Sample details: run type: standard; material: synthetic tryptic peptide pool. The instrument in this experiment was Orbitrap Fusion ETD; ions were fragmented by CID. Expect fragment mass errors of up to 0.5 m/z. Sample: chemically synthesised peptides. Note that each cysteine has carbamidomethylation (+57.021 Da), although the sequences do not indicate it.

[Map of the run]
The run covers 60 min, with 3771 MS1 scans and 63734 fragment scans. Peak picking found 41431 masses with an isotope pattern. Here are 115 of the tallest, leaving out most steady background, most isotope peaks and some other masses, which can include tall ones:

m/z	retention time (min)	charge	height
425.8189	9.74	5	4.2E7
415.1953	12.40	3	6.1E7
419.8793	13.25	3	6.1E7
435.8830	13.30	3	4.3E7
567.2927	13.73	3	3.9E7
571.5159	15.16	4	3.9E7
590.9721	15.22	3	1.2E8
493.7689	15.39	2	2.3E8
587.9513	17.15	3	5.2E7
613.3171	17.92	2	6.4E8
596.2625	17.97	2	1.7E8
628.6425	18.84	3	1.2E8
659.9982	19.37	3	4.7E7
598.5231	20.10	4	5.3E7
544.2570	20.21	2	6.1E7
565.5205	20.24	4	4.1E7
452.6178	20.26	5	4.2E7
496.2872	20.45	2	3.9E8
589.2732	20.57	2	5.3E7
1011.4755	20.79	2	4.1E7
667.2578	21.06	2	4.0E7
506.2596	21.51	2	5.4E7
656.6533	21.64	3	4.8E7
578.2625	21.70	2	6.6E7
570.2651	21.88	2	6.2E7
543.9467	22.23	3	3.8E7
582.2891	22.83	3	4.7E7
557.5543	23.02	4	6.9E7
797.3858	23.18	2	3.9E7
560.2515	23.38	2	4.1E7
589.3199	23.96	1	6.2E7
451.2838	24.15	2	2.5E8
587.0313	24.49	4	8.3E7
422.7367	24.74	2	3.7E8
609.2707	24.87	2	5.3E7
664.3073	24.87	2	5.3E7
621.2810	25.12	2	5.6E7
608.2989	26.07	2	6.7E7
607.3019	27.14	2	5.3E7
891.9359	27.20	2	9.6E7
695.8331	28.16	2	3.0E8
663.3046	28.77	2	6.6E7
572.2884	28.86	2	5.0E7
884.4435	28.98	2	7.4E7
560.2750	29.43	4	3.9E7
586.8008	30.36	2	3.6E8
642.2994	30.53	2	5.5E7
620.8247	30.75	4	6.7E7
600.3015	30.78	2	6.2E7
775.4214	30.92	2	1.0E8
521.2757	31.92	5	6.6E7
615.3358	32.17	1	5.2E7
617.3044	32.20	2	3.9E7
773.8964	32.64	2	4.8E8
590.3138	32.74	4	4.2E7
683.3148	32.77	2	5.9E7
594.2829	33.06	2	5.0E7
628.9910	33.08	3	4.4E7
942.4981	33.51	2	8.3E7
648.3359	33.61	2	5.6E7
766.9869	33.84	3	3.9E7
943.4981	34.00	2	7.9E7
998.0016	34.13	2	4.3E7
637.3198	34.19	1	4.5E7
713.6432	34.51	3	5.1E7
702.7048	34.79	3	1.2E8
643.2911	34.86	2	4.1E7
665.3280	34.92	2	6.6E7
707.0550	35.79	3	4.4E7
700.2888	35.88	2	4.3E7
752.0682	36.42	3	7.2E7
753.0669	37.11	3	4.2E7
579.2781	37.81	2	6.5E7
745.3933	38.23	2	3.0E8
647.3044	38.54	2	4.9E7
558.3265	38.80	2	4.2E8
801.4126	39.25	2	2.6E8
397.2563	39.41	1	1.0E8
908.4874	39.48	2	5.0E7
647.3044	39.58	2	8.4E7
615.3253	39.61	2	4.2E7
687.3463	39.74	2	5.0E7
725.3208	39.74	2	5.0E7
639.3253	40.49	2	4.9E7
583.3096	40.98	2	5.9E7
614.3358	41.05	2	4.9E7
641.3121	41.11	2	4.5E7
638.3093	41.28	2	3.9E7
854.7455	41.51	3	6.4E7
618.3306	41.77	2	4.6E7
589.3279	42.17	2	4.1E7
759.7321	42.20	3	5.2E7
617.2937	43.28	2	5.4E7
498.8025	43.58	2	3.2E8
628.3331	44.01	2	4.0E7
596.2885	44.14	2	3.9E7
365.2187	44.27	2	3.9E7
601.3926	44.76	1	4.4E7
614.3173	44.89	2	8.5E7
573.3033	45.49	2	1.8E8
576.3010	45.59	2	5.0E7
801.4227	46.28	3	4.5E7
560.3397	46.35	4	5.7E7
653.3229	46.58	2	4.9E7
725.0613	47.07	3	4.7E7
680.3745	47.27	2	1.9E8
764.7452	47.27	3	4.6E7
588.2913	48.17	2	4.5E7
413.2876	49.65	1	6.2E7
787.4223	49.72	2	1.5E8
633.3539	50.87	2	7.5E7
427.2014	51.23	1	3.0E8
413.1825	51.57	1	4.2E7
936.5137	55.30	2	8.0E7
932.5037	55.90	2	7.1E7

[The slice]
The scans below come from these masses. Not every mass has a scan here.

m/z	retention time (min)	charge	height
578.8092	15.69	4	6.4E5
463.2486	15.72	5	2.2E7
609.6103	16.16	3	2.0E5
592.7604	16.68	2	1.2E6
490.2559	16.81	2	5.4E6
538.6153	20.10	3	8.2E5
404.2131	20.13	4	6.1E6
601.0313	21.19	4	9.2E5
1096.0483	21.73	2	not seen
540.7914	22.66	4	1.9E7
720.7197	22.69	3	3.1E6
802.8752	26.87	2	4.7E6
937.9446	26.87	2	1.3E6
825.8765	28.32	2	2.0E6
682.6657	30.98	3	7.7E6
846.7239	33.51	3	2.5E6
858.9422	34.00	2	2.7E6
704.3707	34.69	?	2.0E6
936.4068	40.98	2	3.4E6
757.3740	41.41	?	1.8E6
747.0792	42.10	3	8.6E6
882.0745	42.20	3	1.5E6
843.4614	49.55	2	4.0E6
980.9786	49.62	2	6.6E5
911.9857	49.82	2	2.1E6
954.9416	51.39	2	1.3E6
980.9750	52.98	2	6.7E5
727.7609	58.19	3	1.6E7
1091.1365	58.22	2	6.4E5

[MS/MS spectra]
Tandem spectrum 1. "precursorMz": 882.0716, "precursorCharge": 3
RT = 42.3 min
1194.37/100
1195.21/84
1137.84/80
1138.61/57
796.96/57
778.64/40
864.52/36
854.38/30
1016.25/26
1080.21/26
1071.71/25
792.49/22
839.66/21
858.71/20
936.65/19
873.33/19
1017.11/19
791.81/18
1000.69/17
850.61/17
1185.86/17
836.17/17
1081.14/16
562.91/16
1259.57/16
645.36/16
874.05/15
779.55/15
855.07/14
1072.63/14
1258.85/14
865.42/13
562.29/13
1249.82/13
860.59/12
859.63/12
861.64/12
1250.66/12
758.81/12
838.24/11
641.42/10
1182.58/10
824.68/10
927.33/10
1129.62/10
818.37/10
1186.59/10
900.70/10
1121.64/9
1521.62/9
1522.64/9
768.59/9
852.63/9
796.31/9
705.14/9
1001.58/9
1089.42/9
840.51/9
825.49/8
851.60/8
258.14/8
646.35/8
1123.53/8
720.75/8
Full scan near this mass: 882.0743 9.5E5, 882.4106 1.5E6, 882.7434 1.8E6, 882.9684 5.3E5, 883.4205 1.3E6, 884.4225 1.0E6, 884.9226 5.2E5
Peak labels: 645.36 (y5), 792.49 (y6 +F), 1123.53 (y9 +PPH), 562.29 (y9(2+)), 705.14 (y11(2+) +RE), 778.64 (y12(2+) +F), 836.17 (y13(2+) +D), 900.70 (y14(2+) +E), 1016.25 (y16(2+) +CA), 1080.21 (y17(2+) +Q), 1137.84 (y18(2+) +D), 758.81 (y18(3+)), 1194.37 (y19(2+) +L), 258.14 (b2 +AW), 1089.42 (b9), 1521.62 (b12 +FRE), 1000.69 (b16(2+)), 1249.82 (b20(2+)), 858.71 (b14(2+) or y20(3+)), 646.35 (y5 13C), 1522.64 (b12 13C)
Shortlist: {"AWLDQCAEDFREPPHFPCLQK": "high"}

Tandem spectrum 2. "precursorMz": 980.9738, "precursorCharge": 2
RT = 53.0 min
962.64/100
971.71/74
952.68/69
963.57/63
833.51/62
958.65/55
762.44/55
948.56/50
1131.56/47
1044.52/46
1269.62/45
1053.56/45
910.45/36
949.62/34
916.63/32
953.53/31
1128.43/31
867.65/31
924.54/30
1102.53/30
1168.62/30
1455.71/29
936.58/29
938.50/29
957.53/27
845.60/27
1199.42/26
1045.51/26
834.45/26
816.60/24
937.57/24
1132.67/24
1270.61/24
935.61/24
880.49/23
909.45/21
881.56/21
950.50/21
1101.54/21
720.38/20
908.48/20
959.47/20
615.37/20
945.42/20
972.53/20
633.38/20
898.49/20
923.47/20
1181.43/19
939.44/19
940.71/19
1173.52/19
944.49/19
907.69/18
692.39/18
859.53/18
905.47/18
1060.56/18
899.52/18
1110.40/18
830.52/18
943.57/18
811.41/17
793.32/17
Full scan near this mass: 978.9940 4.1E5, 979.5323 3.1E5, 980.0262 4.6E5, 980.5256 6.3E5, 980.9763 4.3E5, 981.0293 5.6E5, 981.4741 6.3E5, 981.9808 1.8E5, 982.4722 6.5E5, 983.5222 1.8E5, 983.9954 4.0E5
Peak labels: 615.37 (y5), 762.44 (y6 +F), 833.51 (y7 +A), 1053.56 (y9 +GY), 1168.62 (y10 +D), 1269.62 (y11 +T), 1455.71 (y12 +W), 692.39 (b5), 793.32 (b6 +T), 908.48 (b7 +D), 1128.43 (b9 +GY), 1199.42 (b10 +A), 1110.40 (b9-H2O), 1181.43 (b10-H2O), 971.71 (precursor-H2O(2+)), 834.45 (y7 13C), 1270.61 (y11 13C)
Shortlist: {"FTEQWTDGYAFQNLIK": "high"}

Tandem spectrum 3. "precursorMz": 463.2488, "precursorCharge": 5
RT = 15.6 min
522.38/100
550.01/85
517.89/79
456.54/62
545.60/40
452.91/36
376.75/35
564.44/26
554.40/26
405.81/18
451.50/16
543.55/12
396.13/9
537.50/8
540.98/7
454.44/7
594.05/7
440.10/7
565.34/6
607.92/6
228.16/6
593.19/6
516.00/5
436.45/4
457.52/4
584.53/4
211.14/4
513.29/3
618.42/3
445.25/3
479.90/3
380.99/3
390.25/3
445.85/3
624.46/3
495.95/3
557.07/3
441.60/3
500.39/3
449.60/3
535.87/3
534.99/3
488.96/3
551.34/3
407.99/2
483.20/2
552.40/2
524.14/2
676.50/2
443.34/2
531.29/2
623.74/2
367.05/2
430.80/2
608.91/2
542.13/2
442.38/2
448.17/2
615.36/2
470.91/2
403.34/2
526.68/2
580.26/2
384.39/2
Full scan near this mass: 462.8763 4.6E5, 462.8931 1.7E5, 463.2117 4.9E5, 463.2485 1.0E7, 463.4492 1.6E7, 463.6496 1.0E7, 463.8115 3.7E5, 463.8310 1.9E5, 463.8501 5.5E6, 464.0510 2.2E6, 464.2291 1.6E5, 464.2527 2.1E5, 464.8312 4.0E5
Peak labels: 564.44 (y10(2+)), 376.75 (y10(3+)), 405.81 (y11(3+) +S), 543.55 (y14(3+) +YLH), 228.16 (b2 +VQ), 443.34 (b4 +SK), 550.01 (b9(2+)), 396.13 (b10(3+) +S), 451.50 (y12(3+) or y8(2+))
Shortlist: {"VQSKNKYLHSPESRPVTGER": "high"}

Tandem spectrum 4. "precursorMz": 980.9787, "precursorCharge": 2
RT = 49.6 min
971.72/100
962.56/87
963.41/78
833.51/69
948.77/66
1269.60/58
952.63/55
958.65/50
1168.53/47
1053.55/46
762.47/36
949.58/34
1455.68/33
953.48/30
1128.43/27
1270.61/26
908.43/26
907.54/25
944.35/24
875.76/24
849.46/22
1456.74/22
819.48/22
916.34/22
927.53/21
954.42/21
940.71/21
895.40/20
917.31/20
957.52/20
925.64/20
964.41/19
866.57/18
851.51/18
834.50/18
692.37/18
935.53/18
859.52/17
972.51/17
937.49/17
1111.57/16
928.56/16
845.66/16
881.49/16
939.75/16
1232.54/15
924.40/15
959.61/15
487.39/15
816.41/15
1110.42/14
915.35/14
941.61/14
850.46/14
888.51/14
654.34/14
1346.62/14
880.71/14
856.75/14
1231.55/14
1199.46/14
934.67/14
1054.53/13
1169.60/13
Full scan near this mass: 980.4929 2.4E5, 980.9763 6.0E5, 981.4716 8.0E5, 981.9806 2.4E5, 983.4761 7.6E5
Same precursor as scan 2, but 3 min earlier. The peaks in common include that scan's b9, b10, y6, y7, y9, y10, y11 and y12.
Peak labels: 487.39 (y4), 762.47 (y6 +FQ), 833.51 (y7 +A), 1053.55 (y9 +GY), 1168.53 (y10 +D), 1269.60 (y11 +T), 1455.68 (y12 +W), 907.54 (y15(2+) +TEQ), 692.37 (b5), 908.43 (b7 +TD), 1128.43 (b9 +GY), 1199.46 (b10 +A), 1346.62 (b11 +F), 816.41 (y7-NH3), 1110.42 (b9-H2O), 971.72 (precursor-H2O(2+)), 834.50 (y7 13C), 1054.53 (y9 13C), 1169.60 (y10 13C), 1270.61 (y11 13C), 1456.74 (y12 13C)
Shortlist: {"FTEQWTDGYAFQNLIK": "high"}

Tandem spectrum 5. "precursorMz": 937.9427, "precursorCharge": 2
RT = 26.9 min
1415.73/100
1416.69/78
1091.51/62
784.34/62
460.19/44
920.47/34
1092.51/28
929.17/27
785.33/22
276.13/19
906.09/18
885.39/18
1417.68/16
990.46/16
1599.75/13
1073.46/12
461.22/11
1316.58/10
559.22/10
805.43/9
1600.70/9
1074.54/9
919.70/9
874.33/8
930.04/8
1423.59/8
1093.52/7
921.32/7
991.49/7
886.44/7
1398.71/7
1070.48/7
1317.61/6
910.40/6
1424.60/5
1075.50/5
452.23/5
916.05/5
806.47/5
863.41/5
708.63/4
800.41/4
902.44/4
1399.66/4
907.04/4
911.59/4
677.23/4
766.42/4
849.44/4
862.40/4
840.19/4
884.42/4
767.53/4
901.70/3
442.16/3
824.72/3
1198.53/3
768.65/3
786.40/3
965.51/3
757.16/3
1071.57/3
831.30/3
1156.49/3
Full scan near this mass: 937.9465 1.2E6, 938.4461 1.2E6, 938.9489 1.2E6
Peak labels: 276.13 (y2 +PC), 460.19 (y4 +PS), 559.22 (y5 +V), 784.34 (y7 +PQ), 885.39 (y8 +T), 1070.48 (y11 +GGA), 1198.53 (y12 +Q), 1423.59 (y14 +PQ), 452.23 (b4), 677.23 (b6 +PQ), 805.43 (b7 +Q), 862.40 (b8 +G), 990.46 (b10 +GA), 1091.51 (b11 +T), 1316.58 (b13 +PQ), 1415.73 (b14 +V), 1599.75 (b16 +PS), 800.41 (b16(2+)), 442.16 (y4-H2O), 766.42 (y7-H2O), 902.44 (b9-NH3), 1073.46 (b11-H2O), 1398.71 (b14-NH3), 929.17 (precursor-H2O(2+)), 461.22 (y4 13C), 785.33 (y7 13C), 806.47 (b7 13C), 886.44 (y8 13C), 991.49 (b10 13C), 1071.57 (y11 13C), 1074.54 (b11-H2O 13C), 1092.51 (b11 13C), 1317.61 (b13 13C), 1399.66 (b14-NH3 13C), 1416.69 (b14 13C), 1424.60 (y14 13C), 1600.70 (b16 13C)
Shortlist: {"NHLSPQQGGATPQVPSPC": "high"}

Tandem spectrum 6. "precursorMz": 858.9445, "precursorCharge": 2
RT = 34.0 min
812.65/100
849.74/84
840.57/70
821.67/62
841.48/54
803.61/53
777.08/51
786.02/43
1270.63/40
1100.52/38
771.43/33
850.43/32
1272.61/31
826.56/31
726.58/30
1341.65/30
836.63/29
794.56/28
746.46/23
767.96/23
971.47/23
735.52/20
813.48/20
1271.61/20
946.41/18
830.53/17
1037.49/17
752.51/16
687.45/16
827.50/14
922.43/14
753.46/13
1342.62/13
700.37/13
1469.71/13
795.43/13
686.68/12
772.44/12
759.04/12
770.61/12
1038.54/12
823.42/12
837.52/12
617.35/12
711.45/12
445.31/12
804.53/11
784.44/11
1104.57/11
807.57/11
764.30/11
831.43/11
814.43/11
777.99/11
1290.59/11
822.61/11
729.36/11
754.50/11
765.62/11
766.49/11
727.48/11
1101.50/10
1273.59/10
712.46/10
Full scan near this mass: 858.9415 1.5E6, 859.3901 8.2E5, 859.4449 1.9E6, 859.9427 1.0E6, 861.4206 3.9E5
Peak labels: 617.35 (y7), 746.46 (y8 +E), 946.41 (y10 +SL), 1104.57 (y12 +SA), 1272.61 (y14 +PA), 445.31 (b4), 700.37 (b7 +PAS), 771.43 (b8 +A), 971.47 (b10 +SL), 1100.52 (b11 +E), 1270.63 (b13 +GL), 1341.65 (b14 +A), 1469.71 (b15 +Q), 786.02 (b16(2+) +T), 821.67 (b17(2+) +A), 729.36 (y8-NH3), 849.74 (precursor-H2O(2+)), 772.44 (b8 13C), 1101.50 (b11 13C), 1271.61 (b13 13C), 1273.59 (y14 13C), 1342.62 (b14 13C)
Shortlist: {"TKNTPASASLEGLAQTAG": "high"}

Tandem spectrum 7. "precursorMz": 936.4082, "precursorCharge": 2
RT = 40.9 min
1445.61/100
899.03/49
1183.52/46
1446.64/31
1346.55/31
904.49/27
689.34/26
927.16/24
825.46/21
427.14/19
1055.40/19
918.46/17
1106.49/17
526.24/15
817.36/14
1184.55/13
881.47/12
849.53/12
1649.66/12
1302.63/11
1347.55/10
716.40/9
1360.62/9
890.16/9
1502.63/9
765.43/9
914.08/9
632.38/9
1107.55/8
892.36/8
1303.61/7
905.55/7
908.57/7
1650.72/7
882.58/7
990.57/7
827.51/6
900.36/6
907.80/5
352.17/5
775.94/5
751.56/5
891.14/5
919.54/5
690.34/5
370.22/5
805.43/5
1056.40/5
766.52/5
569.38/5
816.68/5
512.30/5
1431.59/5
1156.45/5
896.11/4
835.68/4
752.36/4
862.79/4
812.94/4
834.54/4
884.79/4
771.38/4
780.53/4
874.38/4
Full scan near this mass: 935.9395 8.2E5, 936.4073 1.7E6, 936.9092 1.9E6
Peak labels: 370.22 (y3 +FM[+15.9949]G), 427.14 (y4 +G), 526.24 (y5 +V), 689.34 (y6 +Y), 817.36 (y7 +Q), 1156.45 (y10 +PEL), 827.51 (y14(2+)), 716.40 (b6), 1055.40 (b9 +PEL), 1183.52 (b10 +Q), 1346.55 (b11 +Y), 1445.61 (b12 +V), 1502.63 (b13 +G), 1649.66 (b14 +F), 825.46 (b14(2+)), 899.03 (b15(2+) +M[+15.9949]), 352.17 (y3-H2O), 927.16 (precursor-H2O(2+)), 690.34 (y6 13C), 1056.40 (b9 13C), 1184.55 (b10 13C), 1347.55 (b11 13C), 1446.64 (b12 13C), 1650.72 (b14 13C)
Shortlist: {"AFAEHCPELQYVGFM[+15.9949]G": "high"}

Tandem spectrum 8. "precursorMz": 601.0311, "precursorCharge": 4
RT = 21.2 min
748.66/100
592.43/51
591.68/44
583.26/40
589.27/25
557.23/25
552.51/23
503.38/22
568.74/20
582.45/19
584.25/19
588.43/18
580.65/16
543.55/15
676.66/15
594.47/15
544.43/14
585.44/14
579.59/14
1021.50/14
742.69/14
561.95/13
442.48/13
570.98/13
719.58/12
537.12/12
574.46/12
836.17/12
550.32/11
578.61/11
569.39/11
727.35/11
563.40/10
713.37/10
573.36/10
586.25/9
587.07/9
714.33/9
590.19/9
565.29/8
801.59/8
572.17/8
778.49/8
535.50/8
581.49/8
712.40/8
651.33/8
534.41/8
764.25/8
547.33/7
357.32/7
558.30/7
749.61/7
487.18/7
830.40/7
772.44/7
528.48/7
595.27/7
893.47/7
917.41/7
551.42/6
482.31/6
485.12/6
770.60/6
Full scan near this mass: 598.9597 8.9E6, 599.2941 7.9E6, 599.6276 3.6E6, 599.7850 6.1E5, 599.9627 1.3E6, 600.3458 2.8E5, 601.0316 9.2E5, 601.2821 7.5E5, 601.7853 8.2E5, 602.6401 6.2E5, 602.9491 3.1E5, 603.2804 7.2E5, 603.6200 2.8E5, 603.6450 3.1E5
Peak labels: 772.44 (y13(2+)), 543.55 (b9(2+)), 836.17 (b14(2+)), 893.47 (b15(2+) +D), 712.40 (b6-NH3), 830.40 (a7), 591.68 (b10-H2O(2+) or b10-NH3(2+))
Shortlist: {"DELEKNENLNDDKLDEENPK": "fairly high"}

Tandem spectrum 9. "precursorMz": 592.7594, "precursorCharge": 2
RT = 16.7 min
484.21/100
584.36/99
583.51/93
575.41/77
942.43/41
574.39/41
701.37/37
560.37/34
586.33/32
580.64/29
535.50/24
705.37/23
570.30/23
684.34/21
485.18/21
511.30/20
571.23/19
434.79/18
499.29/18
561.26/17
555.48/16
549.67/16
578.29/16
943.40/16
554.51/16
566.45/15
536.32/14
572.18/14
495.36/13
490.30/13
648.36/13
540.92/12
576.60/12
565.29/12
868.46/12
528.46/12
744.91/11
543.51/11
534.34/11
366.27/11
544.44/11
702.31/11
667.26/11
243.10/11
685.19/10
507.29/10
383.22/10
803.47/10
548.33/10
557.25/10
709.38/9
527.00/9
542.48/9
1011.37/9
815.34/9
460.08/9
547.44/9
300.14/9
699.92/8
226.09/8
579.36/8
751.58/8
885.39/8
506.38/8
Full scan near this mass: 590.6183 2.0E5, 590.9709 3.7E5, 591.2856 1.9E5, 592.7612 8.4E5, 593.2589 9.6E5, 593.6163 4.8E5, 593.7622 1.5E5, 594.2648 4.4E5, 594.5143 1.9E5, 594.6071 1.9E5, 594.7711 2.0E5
Peak labels: 484.21 (y5), 885.39 (y8 +CQL), 942.43 (y9 +G), 300.14 (b3 +NQG), 460.08 (b4 +C), 701.37 (b6 +QL), 226.09 (b2-NH3), 570.30 (b5-H2O), 684.34 (b6-NH3), 1011.37 (b10-H2O), 243.10 (y2 or b2), 583.51 (precursor-H2O(2+)), 485.18 (y5 13C), 685.19 (b6-NH3 13C), 702.31 (b6 13C), 943.40 (y9 13C)
Shortlist: {"NQGCQLPGSSH": "high"}

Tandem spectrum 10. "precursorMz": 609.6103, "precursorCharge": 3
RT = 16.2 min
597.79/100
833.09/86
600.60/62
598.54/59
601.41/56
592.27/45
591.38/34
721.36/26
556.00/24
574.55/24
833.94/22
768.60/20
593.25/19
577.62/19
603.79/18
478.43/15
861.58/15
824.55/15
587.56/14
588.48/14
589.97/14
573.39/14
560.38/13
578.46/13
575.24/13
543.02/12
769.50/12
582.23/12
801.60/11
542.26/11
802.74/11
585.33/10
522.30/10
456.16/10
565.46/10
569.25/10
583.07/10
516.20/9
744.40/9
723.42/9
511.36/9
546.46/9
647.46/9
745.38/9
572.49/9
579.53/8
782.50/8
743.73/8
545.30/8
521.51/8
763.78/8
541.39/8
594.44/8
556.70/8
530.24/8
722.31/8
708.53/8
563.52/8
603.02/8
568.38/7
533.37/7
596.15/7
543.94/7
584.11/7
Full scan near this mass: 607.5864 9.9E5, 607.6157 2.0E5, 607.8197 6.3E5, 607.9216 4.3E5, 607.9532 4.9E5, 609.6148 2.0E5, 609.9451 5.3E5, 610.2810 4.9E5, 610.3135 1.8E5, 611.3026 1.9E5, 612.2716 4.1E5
Peak labels: 744.40 (y7), 478.43 (b9(2+)), 542.26 (b10(2+) +Q), 768.60 (b14(2+)), 833.09 (b15(2+) +E), 861.58 (b16(2+) +G)
Shortlist: {"QEHSGSEEAQKPNLEGS": "low"}

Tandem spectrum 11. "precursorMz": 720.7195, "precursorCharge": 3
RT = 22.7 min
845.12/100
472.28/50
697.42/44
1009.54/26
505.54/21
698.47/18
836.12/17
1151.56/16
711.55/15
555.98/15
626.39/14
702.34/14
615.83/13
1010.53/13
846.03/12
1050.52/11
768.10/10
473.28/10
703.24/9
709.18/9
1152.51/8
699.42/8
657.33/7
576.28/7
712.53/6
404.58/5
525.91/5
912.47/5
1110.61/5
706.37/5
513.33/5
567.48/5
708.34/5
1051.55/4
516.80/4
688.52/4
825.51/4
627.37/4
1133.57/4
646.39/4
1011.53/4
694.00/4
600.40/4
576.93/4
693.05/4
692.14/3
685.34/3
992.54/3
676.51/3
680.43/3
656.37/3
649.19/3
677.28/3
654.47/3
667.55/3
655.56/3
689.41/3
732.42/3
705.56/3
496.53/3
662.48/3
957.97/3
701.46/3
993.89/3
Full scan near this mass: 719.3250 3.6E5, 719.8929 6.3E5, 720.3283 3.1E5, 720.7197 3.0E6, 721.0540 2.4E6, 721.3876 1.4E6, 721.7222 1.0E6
Peak labels: 697.42 (y6), 825.51 (y7 +Q), 912.47 (y8 +S), 1009.54 (y9 +P), 505.54 (y9(2+)), 1110.61 (y10 +T), 555.98 (y10(2+)), 768.10 (y14(2+)), 845.12 (y16(2+) +PG), 472.28 (b4), 626.39 (b6 +PG), 1050.52 (b10), 1151.56 (b11 +T), 576.28 (b11(2+)), 732.42 (b14(2+) +PSQ), 680.43 (y6-NH3), 992.54 (y9-NH3), 836.12 (y16-H2O(2+)), 706.37 (b7-NH3), 1133.57 (b11-H2O), 615.83 (b12-H2O(2+)), 473.28 (b4 13C), 627.37 (b6 13C), 698.47 (y6 13C), 1010.53 (y9 13C), 1051.55 (b10 13C), 1152.51 (b11 13C)
Shortlist: {"LRSDPGPPTETPSQRPSPLK": "fairly high"}

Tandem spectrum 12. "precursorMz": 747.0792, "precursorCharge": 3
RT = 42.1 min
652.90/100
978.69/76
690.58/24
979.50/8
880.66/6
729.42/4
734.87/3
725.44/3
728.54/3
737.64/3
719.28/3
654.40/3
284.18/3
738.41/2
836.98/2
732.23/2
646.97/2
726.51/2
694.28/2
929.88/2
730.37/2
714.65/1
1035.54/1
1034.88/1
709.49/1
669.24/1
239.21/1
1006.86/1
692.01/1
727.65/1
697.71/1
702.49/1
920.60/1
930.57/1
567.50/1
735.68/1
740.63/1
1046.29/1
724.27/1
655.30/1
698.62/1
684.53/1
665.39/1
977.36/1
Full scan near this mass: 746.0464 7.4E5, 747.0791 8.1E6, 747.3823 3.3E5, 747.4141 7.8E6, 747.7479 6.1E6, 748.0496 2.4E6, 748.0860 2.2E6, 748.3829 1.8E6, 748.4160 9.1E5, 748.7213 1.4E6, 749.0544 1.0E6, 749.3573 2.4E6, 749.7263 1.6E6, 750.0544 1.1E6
Peak labels: 836.98 (y15(2+)), 880.66 (y16(2+) +S), 978.69 (y18(2+) +PV), 652.90 (y18(3+)), 690.58 (y19(3+) +L), 284.18 (b3 +GLL)
Shortlist: {"GLLPVSENDLESTSKVNIPVK": "fairly high"}

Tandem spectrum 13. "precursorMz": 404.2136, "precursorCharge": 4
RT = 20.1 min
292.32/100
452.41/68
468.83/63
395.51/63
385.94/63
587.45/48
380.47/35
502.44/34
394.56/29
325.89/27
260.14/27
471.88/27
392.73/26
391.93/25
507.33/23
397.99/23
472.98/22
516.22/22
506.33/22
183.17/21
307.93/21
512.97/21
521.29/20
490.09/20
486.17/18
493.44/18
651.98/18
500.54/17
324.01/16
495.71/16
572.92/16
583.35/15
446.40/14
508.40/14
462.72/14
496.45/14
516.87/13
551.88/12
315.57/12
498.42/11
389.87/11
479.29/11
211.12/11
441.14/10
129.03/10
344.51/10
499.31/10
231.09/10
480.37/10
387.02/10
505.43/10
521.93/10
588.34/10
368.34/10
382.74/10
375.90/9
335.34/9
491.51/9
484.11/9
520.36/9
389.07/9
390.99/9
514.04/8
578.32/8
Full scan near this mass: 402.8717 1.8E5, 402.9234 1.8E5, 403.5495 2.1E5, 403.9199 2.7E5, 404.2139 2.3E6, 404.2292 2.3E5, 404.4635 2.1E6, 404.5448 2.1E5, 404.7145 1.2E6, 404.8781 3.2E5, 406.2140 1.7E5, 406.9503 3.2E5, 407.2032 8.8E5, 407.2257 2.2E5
Peak labels: 260.14 (y2 +IK), 486.17 (y4 +PE), 583.35 (y5 +P), 292.32 (y5(2+)), 551.88 (y10(2+)), 587.45 (y11(2+) +A), 651.98 (y12(2+) +E), 468.83 (y13(3+) +T), 211.12 (b2 +PL), 441.14 (b4 +TE), 516.22 (b10(2+)), 452.41 (b13(3+) +PPE), 183.17 (a2)
Shortlist: {"PLTEASAHSHPPEIK": "high"}

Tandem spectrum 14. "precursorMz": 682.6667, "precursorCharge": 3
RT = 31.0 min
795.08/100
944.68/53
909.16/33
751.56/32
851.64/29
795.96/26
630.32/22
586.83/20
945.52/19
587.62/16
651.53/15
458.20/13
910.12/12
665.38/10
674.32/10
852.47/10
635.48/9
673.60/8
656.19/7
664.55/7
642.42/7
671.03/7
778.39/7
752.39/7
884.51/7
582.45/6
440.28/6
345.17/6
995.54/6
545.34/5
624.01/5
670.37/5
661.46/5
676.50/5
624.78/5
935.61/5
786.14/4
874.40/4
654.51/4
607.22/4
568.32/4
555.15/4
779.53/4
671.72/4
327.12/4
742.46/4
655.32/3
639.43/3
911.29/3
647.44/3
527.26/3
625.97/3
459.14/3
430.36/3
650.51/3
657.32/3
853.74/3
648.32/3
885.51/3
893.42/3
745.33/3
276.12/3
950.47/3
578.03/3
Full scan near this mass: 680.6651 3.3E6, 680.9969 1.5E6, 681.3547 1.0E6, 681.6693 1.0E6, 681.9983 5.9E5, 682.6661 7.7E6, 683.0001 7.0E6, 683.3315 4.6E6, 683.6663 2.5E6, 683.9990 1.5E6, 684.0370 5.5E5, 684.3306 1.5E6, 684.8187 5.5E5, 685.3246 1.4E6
Peak labels: 276.12 (y2 +TR), 586.83 (y10(2+)), 651.53 (y11(2+) +E), 751.56 (y13(2+) +EA), 795.08 (y14(2+) +S), 851.64 (y15(2+) +L), 909.16 (y16(2+) +D), 944.68 (y17(2+) +A), 630.32 (y17(3+)), 345.17 (b4), 458.20 (b5 +L), 545.34 (b6 +S), 674.32 (b7 +E), 745.33 (b8 +A), 874.40 (b9 +E), 327.12 (b4-H2O), 527.26 (b6-H2O), 459.14 (b5 13C)
Shortlist: {"SAADLSEAEPTLTHM[+15.9949]SITR": "high"}

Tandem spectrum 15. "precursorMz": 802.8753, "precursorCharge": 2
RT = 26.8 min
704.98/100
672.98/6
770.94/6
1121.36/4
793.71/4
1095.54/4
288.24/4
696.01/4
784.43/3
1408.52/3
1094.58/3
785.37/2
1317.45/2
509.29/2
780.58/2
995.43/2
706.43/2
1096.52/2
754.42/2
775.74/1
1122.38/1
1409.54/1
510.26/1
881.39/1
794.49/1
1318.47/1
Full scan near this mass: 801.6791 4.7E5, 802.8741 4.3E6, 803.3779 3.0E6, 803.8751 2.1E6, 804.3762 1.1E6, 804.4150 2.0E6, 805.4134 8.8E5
Peak labels: 288.24 (y2 +IR), 780.58 (y6), 995.43 (y8 +NT), 1094.58 (y9 +V), 1408.52 (y12 +PGC), 704.98 (y12(2+)), 1317.45 (b12), 696.01 (y12-H2O(2+)), 1318.47 (b12 13C), 1409.54 (y12 13C)
Shortlist: {"PVPGCVNTTEM[+15.9949]DIR": "high"}

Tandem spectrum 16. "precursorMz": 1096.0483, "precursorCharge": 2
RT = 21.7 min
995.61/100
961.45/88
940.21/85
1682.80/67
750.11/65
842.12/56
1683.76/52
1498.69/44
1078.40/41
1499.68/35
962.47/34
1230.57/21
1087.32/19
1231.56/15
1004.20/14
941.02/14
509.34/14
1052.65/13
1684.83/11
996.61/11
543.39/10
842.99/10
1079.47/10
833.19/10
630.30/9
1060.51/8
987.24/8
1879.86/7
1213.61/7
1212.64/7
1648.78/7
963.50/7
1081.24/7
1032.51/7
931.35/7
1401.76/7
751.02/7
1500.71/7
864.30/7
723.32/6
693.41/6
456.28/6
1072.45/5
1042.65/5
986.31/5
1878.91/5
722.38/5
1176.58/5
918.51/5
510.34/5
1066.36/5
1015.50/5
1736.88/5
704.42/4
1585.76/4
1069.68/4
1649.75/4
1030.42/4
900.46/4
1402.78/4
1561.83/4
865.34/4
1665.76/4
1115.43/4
Peak labels: 1401.76 (y13), 1498.69 (y14 +P), 750.11 (y14(2+)), 1585.76 (y15 +S), 1682.80 (y16 +P), 842.12 (y16(2+)), 1878.91 (y18 +PV), 940.21 (y18(2+)), 1004.20 (y19(2+) +Q), 1052.65 (y20(2+) +P), 509.34 (b5), 693.41 (b7 +PS), 630.30 (b12(2+)), 456.28 (y5-H2O), 1665.76 (y16-NH3), 833.19 (y16-H2O(2+)), 918.51 (a9), 1015.50 (a10), 1230.57 (a12), 1087.32 (precursor-H2O(2+)), 510.34 (b5 13C), 1402.78 (y13 13C), 1499.68 (y14 13C), 1683.76 (y16 13C), 1879.86 (y18 13C)
Shortlist: {"SPQPVPSPRPQSQPPHSSPSP": "fairly high"}

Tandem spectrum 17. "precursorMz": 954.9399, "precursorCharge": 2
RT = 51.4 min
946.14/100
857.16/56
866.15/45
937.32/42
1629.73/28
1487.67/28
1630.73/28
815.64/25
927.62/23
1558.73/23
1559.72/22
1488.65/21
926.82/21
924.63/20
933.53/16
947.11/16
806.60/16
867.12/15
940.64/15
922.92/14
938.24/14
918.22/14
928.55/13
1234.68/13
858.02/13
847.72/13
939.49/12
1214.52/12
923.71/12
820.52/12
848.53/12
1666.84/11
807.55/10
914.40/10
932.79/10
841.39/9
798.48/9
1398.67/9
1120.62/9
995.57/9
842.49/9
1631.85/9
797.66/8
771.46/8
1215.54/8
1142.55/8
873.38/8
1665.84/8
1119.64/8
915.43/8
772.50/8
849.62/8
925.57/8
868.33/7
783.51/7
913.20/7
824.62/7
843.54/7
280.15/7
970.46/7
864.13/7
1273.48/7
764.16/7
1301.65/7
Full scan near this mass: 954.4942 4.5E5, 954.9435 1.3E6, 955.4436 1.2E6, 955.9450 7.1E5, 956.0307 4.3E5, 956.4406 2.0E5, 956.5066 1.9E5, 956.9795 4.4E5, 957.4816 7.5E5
Peak labels: 280.15 (y2 +TC), 939.49 (y9), 841.39 (b7), 970.46 (b8 +E), 1214.52 (b10 +PF), 1301.65 (b11 +S), 1487.67 (b13 +SV), 1558.73 (b14 +A), 1629.73 (b15 +A), 815.64 (b15(2+)), 866.15 (b16(2+) +T), 857.16 (b16-H2O(2+)), 1273.48 (a11), 946.14 (precursor-H2O(2+)), 1215.54 (b10 13C), 1488.65 (b13 13C), 1559.72 (b14 13C), 1630.73 (b15 13C)
Shortlist: {"DLNTFLHEPFSSVAATC": "fairly high"}

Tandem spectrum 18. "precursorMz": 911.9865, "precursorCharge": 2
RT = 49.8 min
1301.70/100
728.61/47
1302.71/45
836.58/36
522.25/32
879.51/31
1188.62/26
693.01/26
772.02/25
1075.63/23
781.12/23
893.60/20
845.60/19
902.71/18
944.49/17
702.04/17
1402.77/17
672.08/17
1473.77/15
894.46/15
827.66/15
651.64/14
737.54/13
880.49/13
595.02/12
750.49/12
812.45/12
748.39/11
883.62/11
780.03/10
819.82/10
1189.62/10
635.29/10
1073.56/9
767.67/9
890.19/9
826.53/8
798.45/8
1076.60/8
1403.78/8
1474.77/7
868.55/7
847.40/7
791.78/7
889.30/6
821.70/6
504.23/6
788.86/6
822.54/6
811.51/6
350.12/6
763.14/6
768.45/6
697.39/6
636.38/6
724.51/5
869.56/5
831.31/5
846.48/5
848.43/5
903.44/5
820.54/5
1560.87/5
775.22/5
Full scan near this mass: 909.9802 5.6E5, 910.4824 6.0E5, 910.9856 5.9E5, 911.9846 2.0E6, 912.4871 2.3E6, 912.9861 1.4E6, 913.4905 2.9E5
Peak labels: 350.12 (y3 +SED), 635.29 (y6 +ITA), 748.39 (y7 +L), 847.40 (y8 +V), 944.49 (y9 +P), 1073.56 (y10 +E), 819.82 (y15(2+)), 750.49 (b7), 879.51 (b8 +E), 1075.63 (b10 +PV), 1188.62 (b11 +L), 595.02 (b11(2+)), 1301.70 (b12 +I), 651.64 (b12(2+)), 1402.77 (b13 +T), 1473.77 (b14 +A), 737.54 (b14(2+)), 1560.87 (b15 +S), 781.12 (b15(2+)), 845.60 (b16(2+) +E), 504.23 (y5-H2O), 728.61 (b14-H2O(2+)), 836.58 (b16-H2O(2+)), 522.25 (y5 or b5-H2O), 702.04 (b13(2+) or y13-H2O(2+)), 880.49 (b8 13C), 1076.60 (b10 13C), 1189.62 (b11 13C), 1302.71 (b12 13C), 1403.78 (b13 13C), 1474.77 (b14 13C)
Shortlist: {"ALAFHPIEPVLITASED": "high"}

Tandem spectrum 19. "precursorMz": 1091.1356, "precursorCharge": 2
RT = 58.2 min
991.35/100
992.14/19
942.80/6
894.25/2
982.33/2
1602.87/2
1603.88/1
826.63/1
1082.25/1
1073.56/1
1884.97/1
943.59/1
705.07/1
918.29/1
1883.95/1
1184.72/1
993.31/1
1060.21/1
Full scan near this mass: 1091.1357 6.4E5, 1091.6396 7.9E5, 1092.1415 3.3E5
Peak labels: 894.25 (y18(2+)), 942.80 (y19(2+) +P), 991.35 (y20(2+) +P)
Shortlist: {"SLPPPSPAHLAALSVAVIELAK": "fairly high"}

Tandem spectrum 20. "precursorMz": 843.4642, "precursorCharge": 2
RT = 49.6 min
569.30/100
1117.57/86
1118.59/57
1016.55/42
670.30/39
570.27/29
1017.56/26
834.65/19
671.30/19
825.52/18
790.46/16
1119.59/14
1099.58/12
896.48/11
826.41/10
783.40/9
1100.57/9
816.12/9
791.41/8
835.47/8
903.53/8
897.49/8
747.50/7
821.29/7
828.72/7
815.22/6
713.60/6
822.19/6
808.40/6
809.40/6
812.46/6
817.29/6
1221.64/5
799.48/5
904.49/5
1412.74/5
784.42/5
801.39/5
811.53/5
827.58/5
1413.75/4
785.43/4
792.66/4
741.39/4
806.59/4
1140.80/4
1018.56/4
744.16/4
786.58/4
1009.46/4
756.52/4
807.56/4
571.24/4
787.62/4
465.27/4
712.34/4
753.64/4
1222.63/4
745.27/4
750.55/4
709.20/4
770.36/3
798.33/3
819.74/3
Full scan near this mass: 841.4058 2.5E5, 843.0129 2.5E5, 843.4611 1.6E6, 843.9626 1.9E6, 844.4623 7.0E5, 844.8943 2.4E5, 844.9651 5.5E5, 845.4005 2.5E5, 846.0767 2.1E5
Peak labels: 569.30 (y6), 670.30 (y7 +T), 783.40 (y8 +I), 896.48 (y9 +I), 1221.64 (y12 +PDI), 465.27 (b4), 790.46 (b7 +PDI), 903.53 (b8 +I), 1016.55 (b9 +I), 1117.57 (b10 +T), 1412.74 (b13 +PPT), 1099.58 (b10-H2O), 834.65 (precursor-H2O(2+)), 570.27 (y6 13C), 671.30 (y7 13C), 784.42 (y8 13C), 791.41 (b7 13C), 897.49 (y9 13C), 904.49 (b8 13C), 1017.56 (b9 13C), 1100.57 (b10-H2O 13C), 1118.59 (b10 13C), 1222.63 (y12 13C), 1413.75 (b13 13C)
Shortlist: {"HLDVPDIIITPPTPTG": "fairly high"}

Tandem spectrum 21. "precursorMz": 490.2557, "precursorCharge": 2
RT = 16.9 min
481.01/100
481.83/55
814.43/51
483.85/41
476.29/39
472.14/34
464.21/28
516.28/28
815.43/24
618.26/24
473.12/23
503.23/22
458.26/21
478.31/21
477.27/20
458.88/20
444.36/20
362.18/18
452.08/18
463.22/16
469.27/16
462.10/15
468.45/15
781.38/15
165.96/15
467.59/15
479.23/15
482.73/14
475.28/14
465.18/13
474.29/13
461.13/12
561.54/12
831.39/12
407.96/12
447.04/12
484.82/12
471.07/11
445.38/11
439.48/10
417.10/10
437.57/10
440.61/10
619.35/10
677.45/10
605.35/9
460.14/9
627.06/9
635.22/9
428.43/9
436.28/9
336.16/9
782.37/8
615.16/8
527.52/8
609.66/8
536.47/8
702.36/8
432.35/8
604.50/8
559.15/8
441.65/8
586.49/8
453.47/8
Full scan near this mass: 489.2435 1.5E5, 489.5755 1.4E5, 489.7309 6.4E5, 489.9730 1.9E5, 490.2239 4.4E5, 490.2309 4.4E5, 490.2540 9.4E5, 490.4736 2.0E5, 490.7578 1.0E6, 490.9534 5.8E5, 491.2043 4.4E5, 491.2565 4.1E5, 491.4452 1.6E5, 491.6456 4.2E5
Peak labels: 165.96 (y1 +M[+15.9949]), 362.18 (y3 +PV), 516.28 (y5 +PG), 781.38 (y7 +HQ), 336.16 (b3 +VVH), 464.21 (b4 +Q), 618.26 (b6 +PG), 814.43 (b8 +PV), 481.01 (precursor-H2O(2+)), 619.35 (b6 13C), 782.37 (y7 13C), 815.43 (b8 13C)
Shortlist: {"VVHQPGPVM[+15.9949]": "high"}

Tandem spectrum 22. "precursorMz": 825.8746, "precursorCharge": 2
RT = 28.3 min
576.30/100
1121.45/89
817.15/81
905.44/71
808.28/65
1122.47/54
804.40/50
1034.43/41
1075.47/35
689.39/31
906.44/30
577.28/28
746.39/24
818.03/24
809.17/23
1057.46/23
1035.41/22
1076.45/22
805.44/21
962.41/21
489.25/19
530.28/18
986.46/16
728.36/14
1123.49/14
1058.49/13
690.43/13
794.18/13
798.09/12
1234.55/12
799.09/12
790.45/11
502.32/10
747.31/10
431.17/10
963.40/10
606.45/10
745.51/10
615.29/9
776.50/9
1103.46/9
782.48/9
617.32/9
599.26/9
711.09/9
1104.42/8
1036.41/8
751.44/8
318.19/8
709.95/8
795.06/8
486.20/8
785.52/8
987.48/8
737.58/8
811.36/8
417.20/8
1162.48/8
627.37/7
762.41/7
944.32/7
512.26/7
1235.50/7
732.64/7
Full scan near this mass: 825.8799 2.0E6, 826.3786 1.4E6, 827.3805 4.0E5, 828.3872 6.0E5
Peak labels: 489.25 (y4), 576.30 (y5 +S), 689.39 (y6 +I), 804.40 (y7 +D), 905.44 (y8 +T), 1034.43 (y9 +E), 1121.45 (y10 +S), 1234.55 (y11 +L), 776.50 (y14(2+) +SDD), 417.20 (b4), 530.28 (b5 +L), 617.32 (b6 +S), 746.39 (b7 +E), 962.41 (b9 +TD), 1075.47 (b10 +I), 1162.48 (b11 +S), 1103.46 (y10-H2O), 512.26 (b5-H2O), 599.26 (b6-H2O), 728.36 (b7-H2O), 944.32 (b9-H2O), 1057.46 (b10-H2O), 502.32 (a5), 817.15 (precursor-H2O(2+)), 577.28 (y5 13C), 690.43 (y6 13C), 747.31 (b7 13C), 805.44 (y7 13C), 906.44 (y8 13C), 963.40 (b9 13C), 1035.41 (y9 13C), 1058.49 (b10-H2O 13C), 1076.45 (b10 13C), 1122.47 (y10 13C), 1235.50 (y11 13C)
Shortlist: {"VSDDLSETDISNEAR": "high"}

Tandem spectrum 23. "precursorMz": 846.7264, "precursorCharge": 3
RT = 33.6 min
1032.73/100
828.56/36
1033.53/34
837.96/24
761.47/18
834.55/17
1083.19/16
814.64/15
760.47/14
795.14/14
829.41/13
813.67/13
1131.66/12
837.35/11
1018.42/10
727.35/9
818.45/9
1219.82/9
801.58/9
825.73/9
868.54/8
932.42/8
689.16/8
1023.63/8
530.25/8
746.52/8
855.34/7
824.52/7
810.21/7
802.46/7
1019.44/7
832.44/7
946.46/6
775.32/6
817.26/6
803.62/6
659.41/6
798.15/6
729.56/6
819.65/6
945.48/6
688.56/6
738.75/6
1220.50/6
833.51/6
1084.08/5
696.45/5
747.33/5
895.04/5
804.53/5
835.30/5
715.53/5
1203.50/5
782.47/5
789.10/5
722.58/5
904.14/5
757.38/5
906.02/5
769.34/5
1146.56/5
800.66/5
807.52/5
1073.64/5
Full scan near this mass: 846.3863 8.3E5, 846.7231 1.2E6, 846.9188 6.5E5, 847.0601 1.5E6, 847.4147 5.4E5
Peak labels: 761.47 (y6), 832.44 (y7 +A), 746.52 (y12(2+)), 795.14 (y13(2+) +P), 868.54 (y14(2+) +F), 904.14 (y15(2+) +A), 1032.73 (y17(2+) +PC), 1083.19 (y18(2+) +T), 1219.82 (y21(2+) +N[+0.9840]GT), 813.67 (y21(3+)), 945.48 (b17(2+)), 1131.66 (b20(2+) +KDE), 1023.63 (y17-H2O(2+)), 932.42 (b9-NH3), 1018.42 (a10)
Shortlist: {"VN[+0.9840]GTTPCAFPTHYEEALKDEEK at M+1": "fairly high"}

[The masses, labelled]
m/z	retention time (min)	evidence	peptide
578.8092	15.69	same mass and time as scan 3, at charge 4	VQSKNKYLHSPESRPVTGER
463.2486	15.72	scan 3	VQSKNKYLHSPESRPVTGER
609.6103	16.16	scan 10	QEHSGSEEAQKPNLEGS (only a guess)
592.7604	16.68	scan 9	NQGCQLPGSSH
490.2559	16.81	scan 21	VVHQPGPVM[+15.9949]
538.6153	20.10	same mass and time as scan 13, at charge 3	PLTEASAHSHPPEIK
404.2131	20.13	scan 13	PLTEASAHSHPPEIK
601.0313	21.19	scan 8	DELEKNENLNDDKLDEENPK
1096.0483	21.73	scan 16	SPQPVPSPRPQSQPPHSSPSP
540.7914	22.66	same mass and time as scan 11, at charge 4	LRSDPGPPTETPSQRPSPLK
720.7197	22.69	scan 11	LRSDPGPPTETPSQRPSPLK
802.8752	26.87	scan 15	PVPGCVNTTEM[+15.9949]DIR
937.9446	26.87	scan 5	NHLSPQQGGATPQVPSPC
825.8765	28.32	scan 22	VSDDLSETDISNEAR
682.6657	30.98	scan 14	SAADLSEAEPTLTHM[+15.9949]SITR
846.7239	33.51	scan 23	VN[+0.9840]GTTPCAFPTHYEEALKDEEK at M+1
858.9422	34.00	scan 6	TKNTPASASLEGLAQTAG
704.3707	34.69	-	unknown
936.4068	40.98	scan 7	AFAEHCPELQYVGFM[+15.9949]G
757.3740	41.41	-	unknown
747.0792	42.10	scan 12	GLLPVSENDLESTSKVNIPVK
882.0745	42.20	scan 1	AWLDQCAEDFREPPHFPCLQK
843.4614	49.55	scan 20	HLDVPDIIITPPTPTG
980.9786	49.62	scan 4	FTEQWTDGYAFQNLIK
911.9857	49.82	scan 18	ALAFHPIEPVLITASED
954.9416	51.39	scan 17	DLNTFLHEPFSSVAATC
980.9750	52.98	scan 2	FTEQWTDGYAFQNLIK
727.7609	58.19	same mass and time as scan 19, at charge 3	SLPPPSPAHLAALSVAVIELAK
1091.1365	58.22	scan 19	SLPPPSPAHLAALSVAVIELAK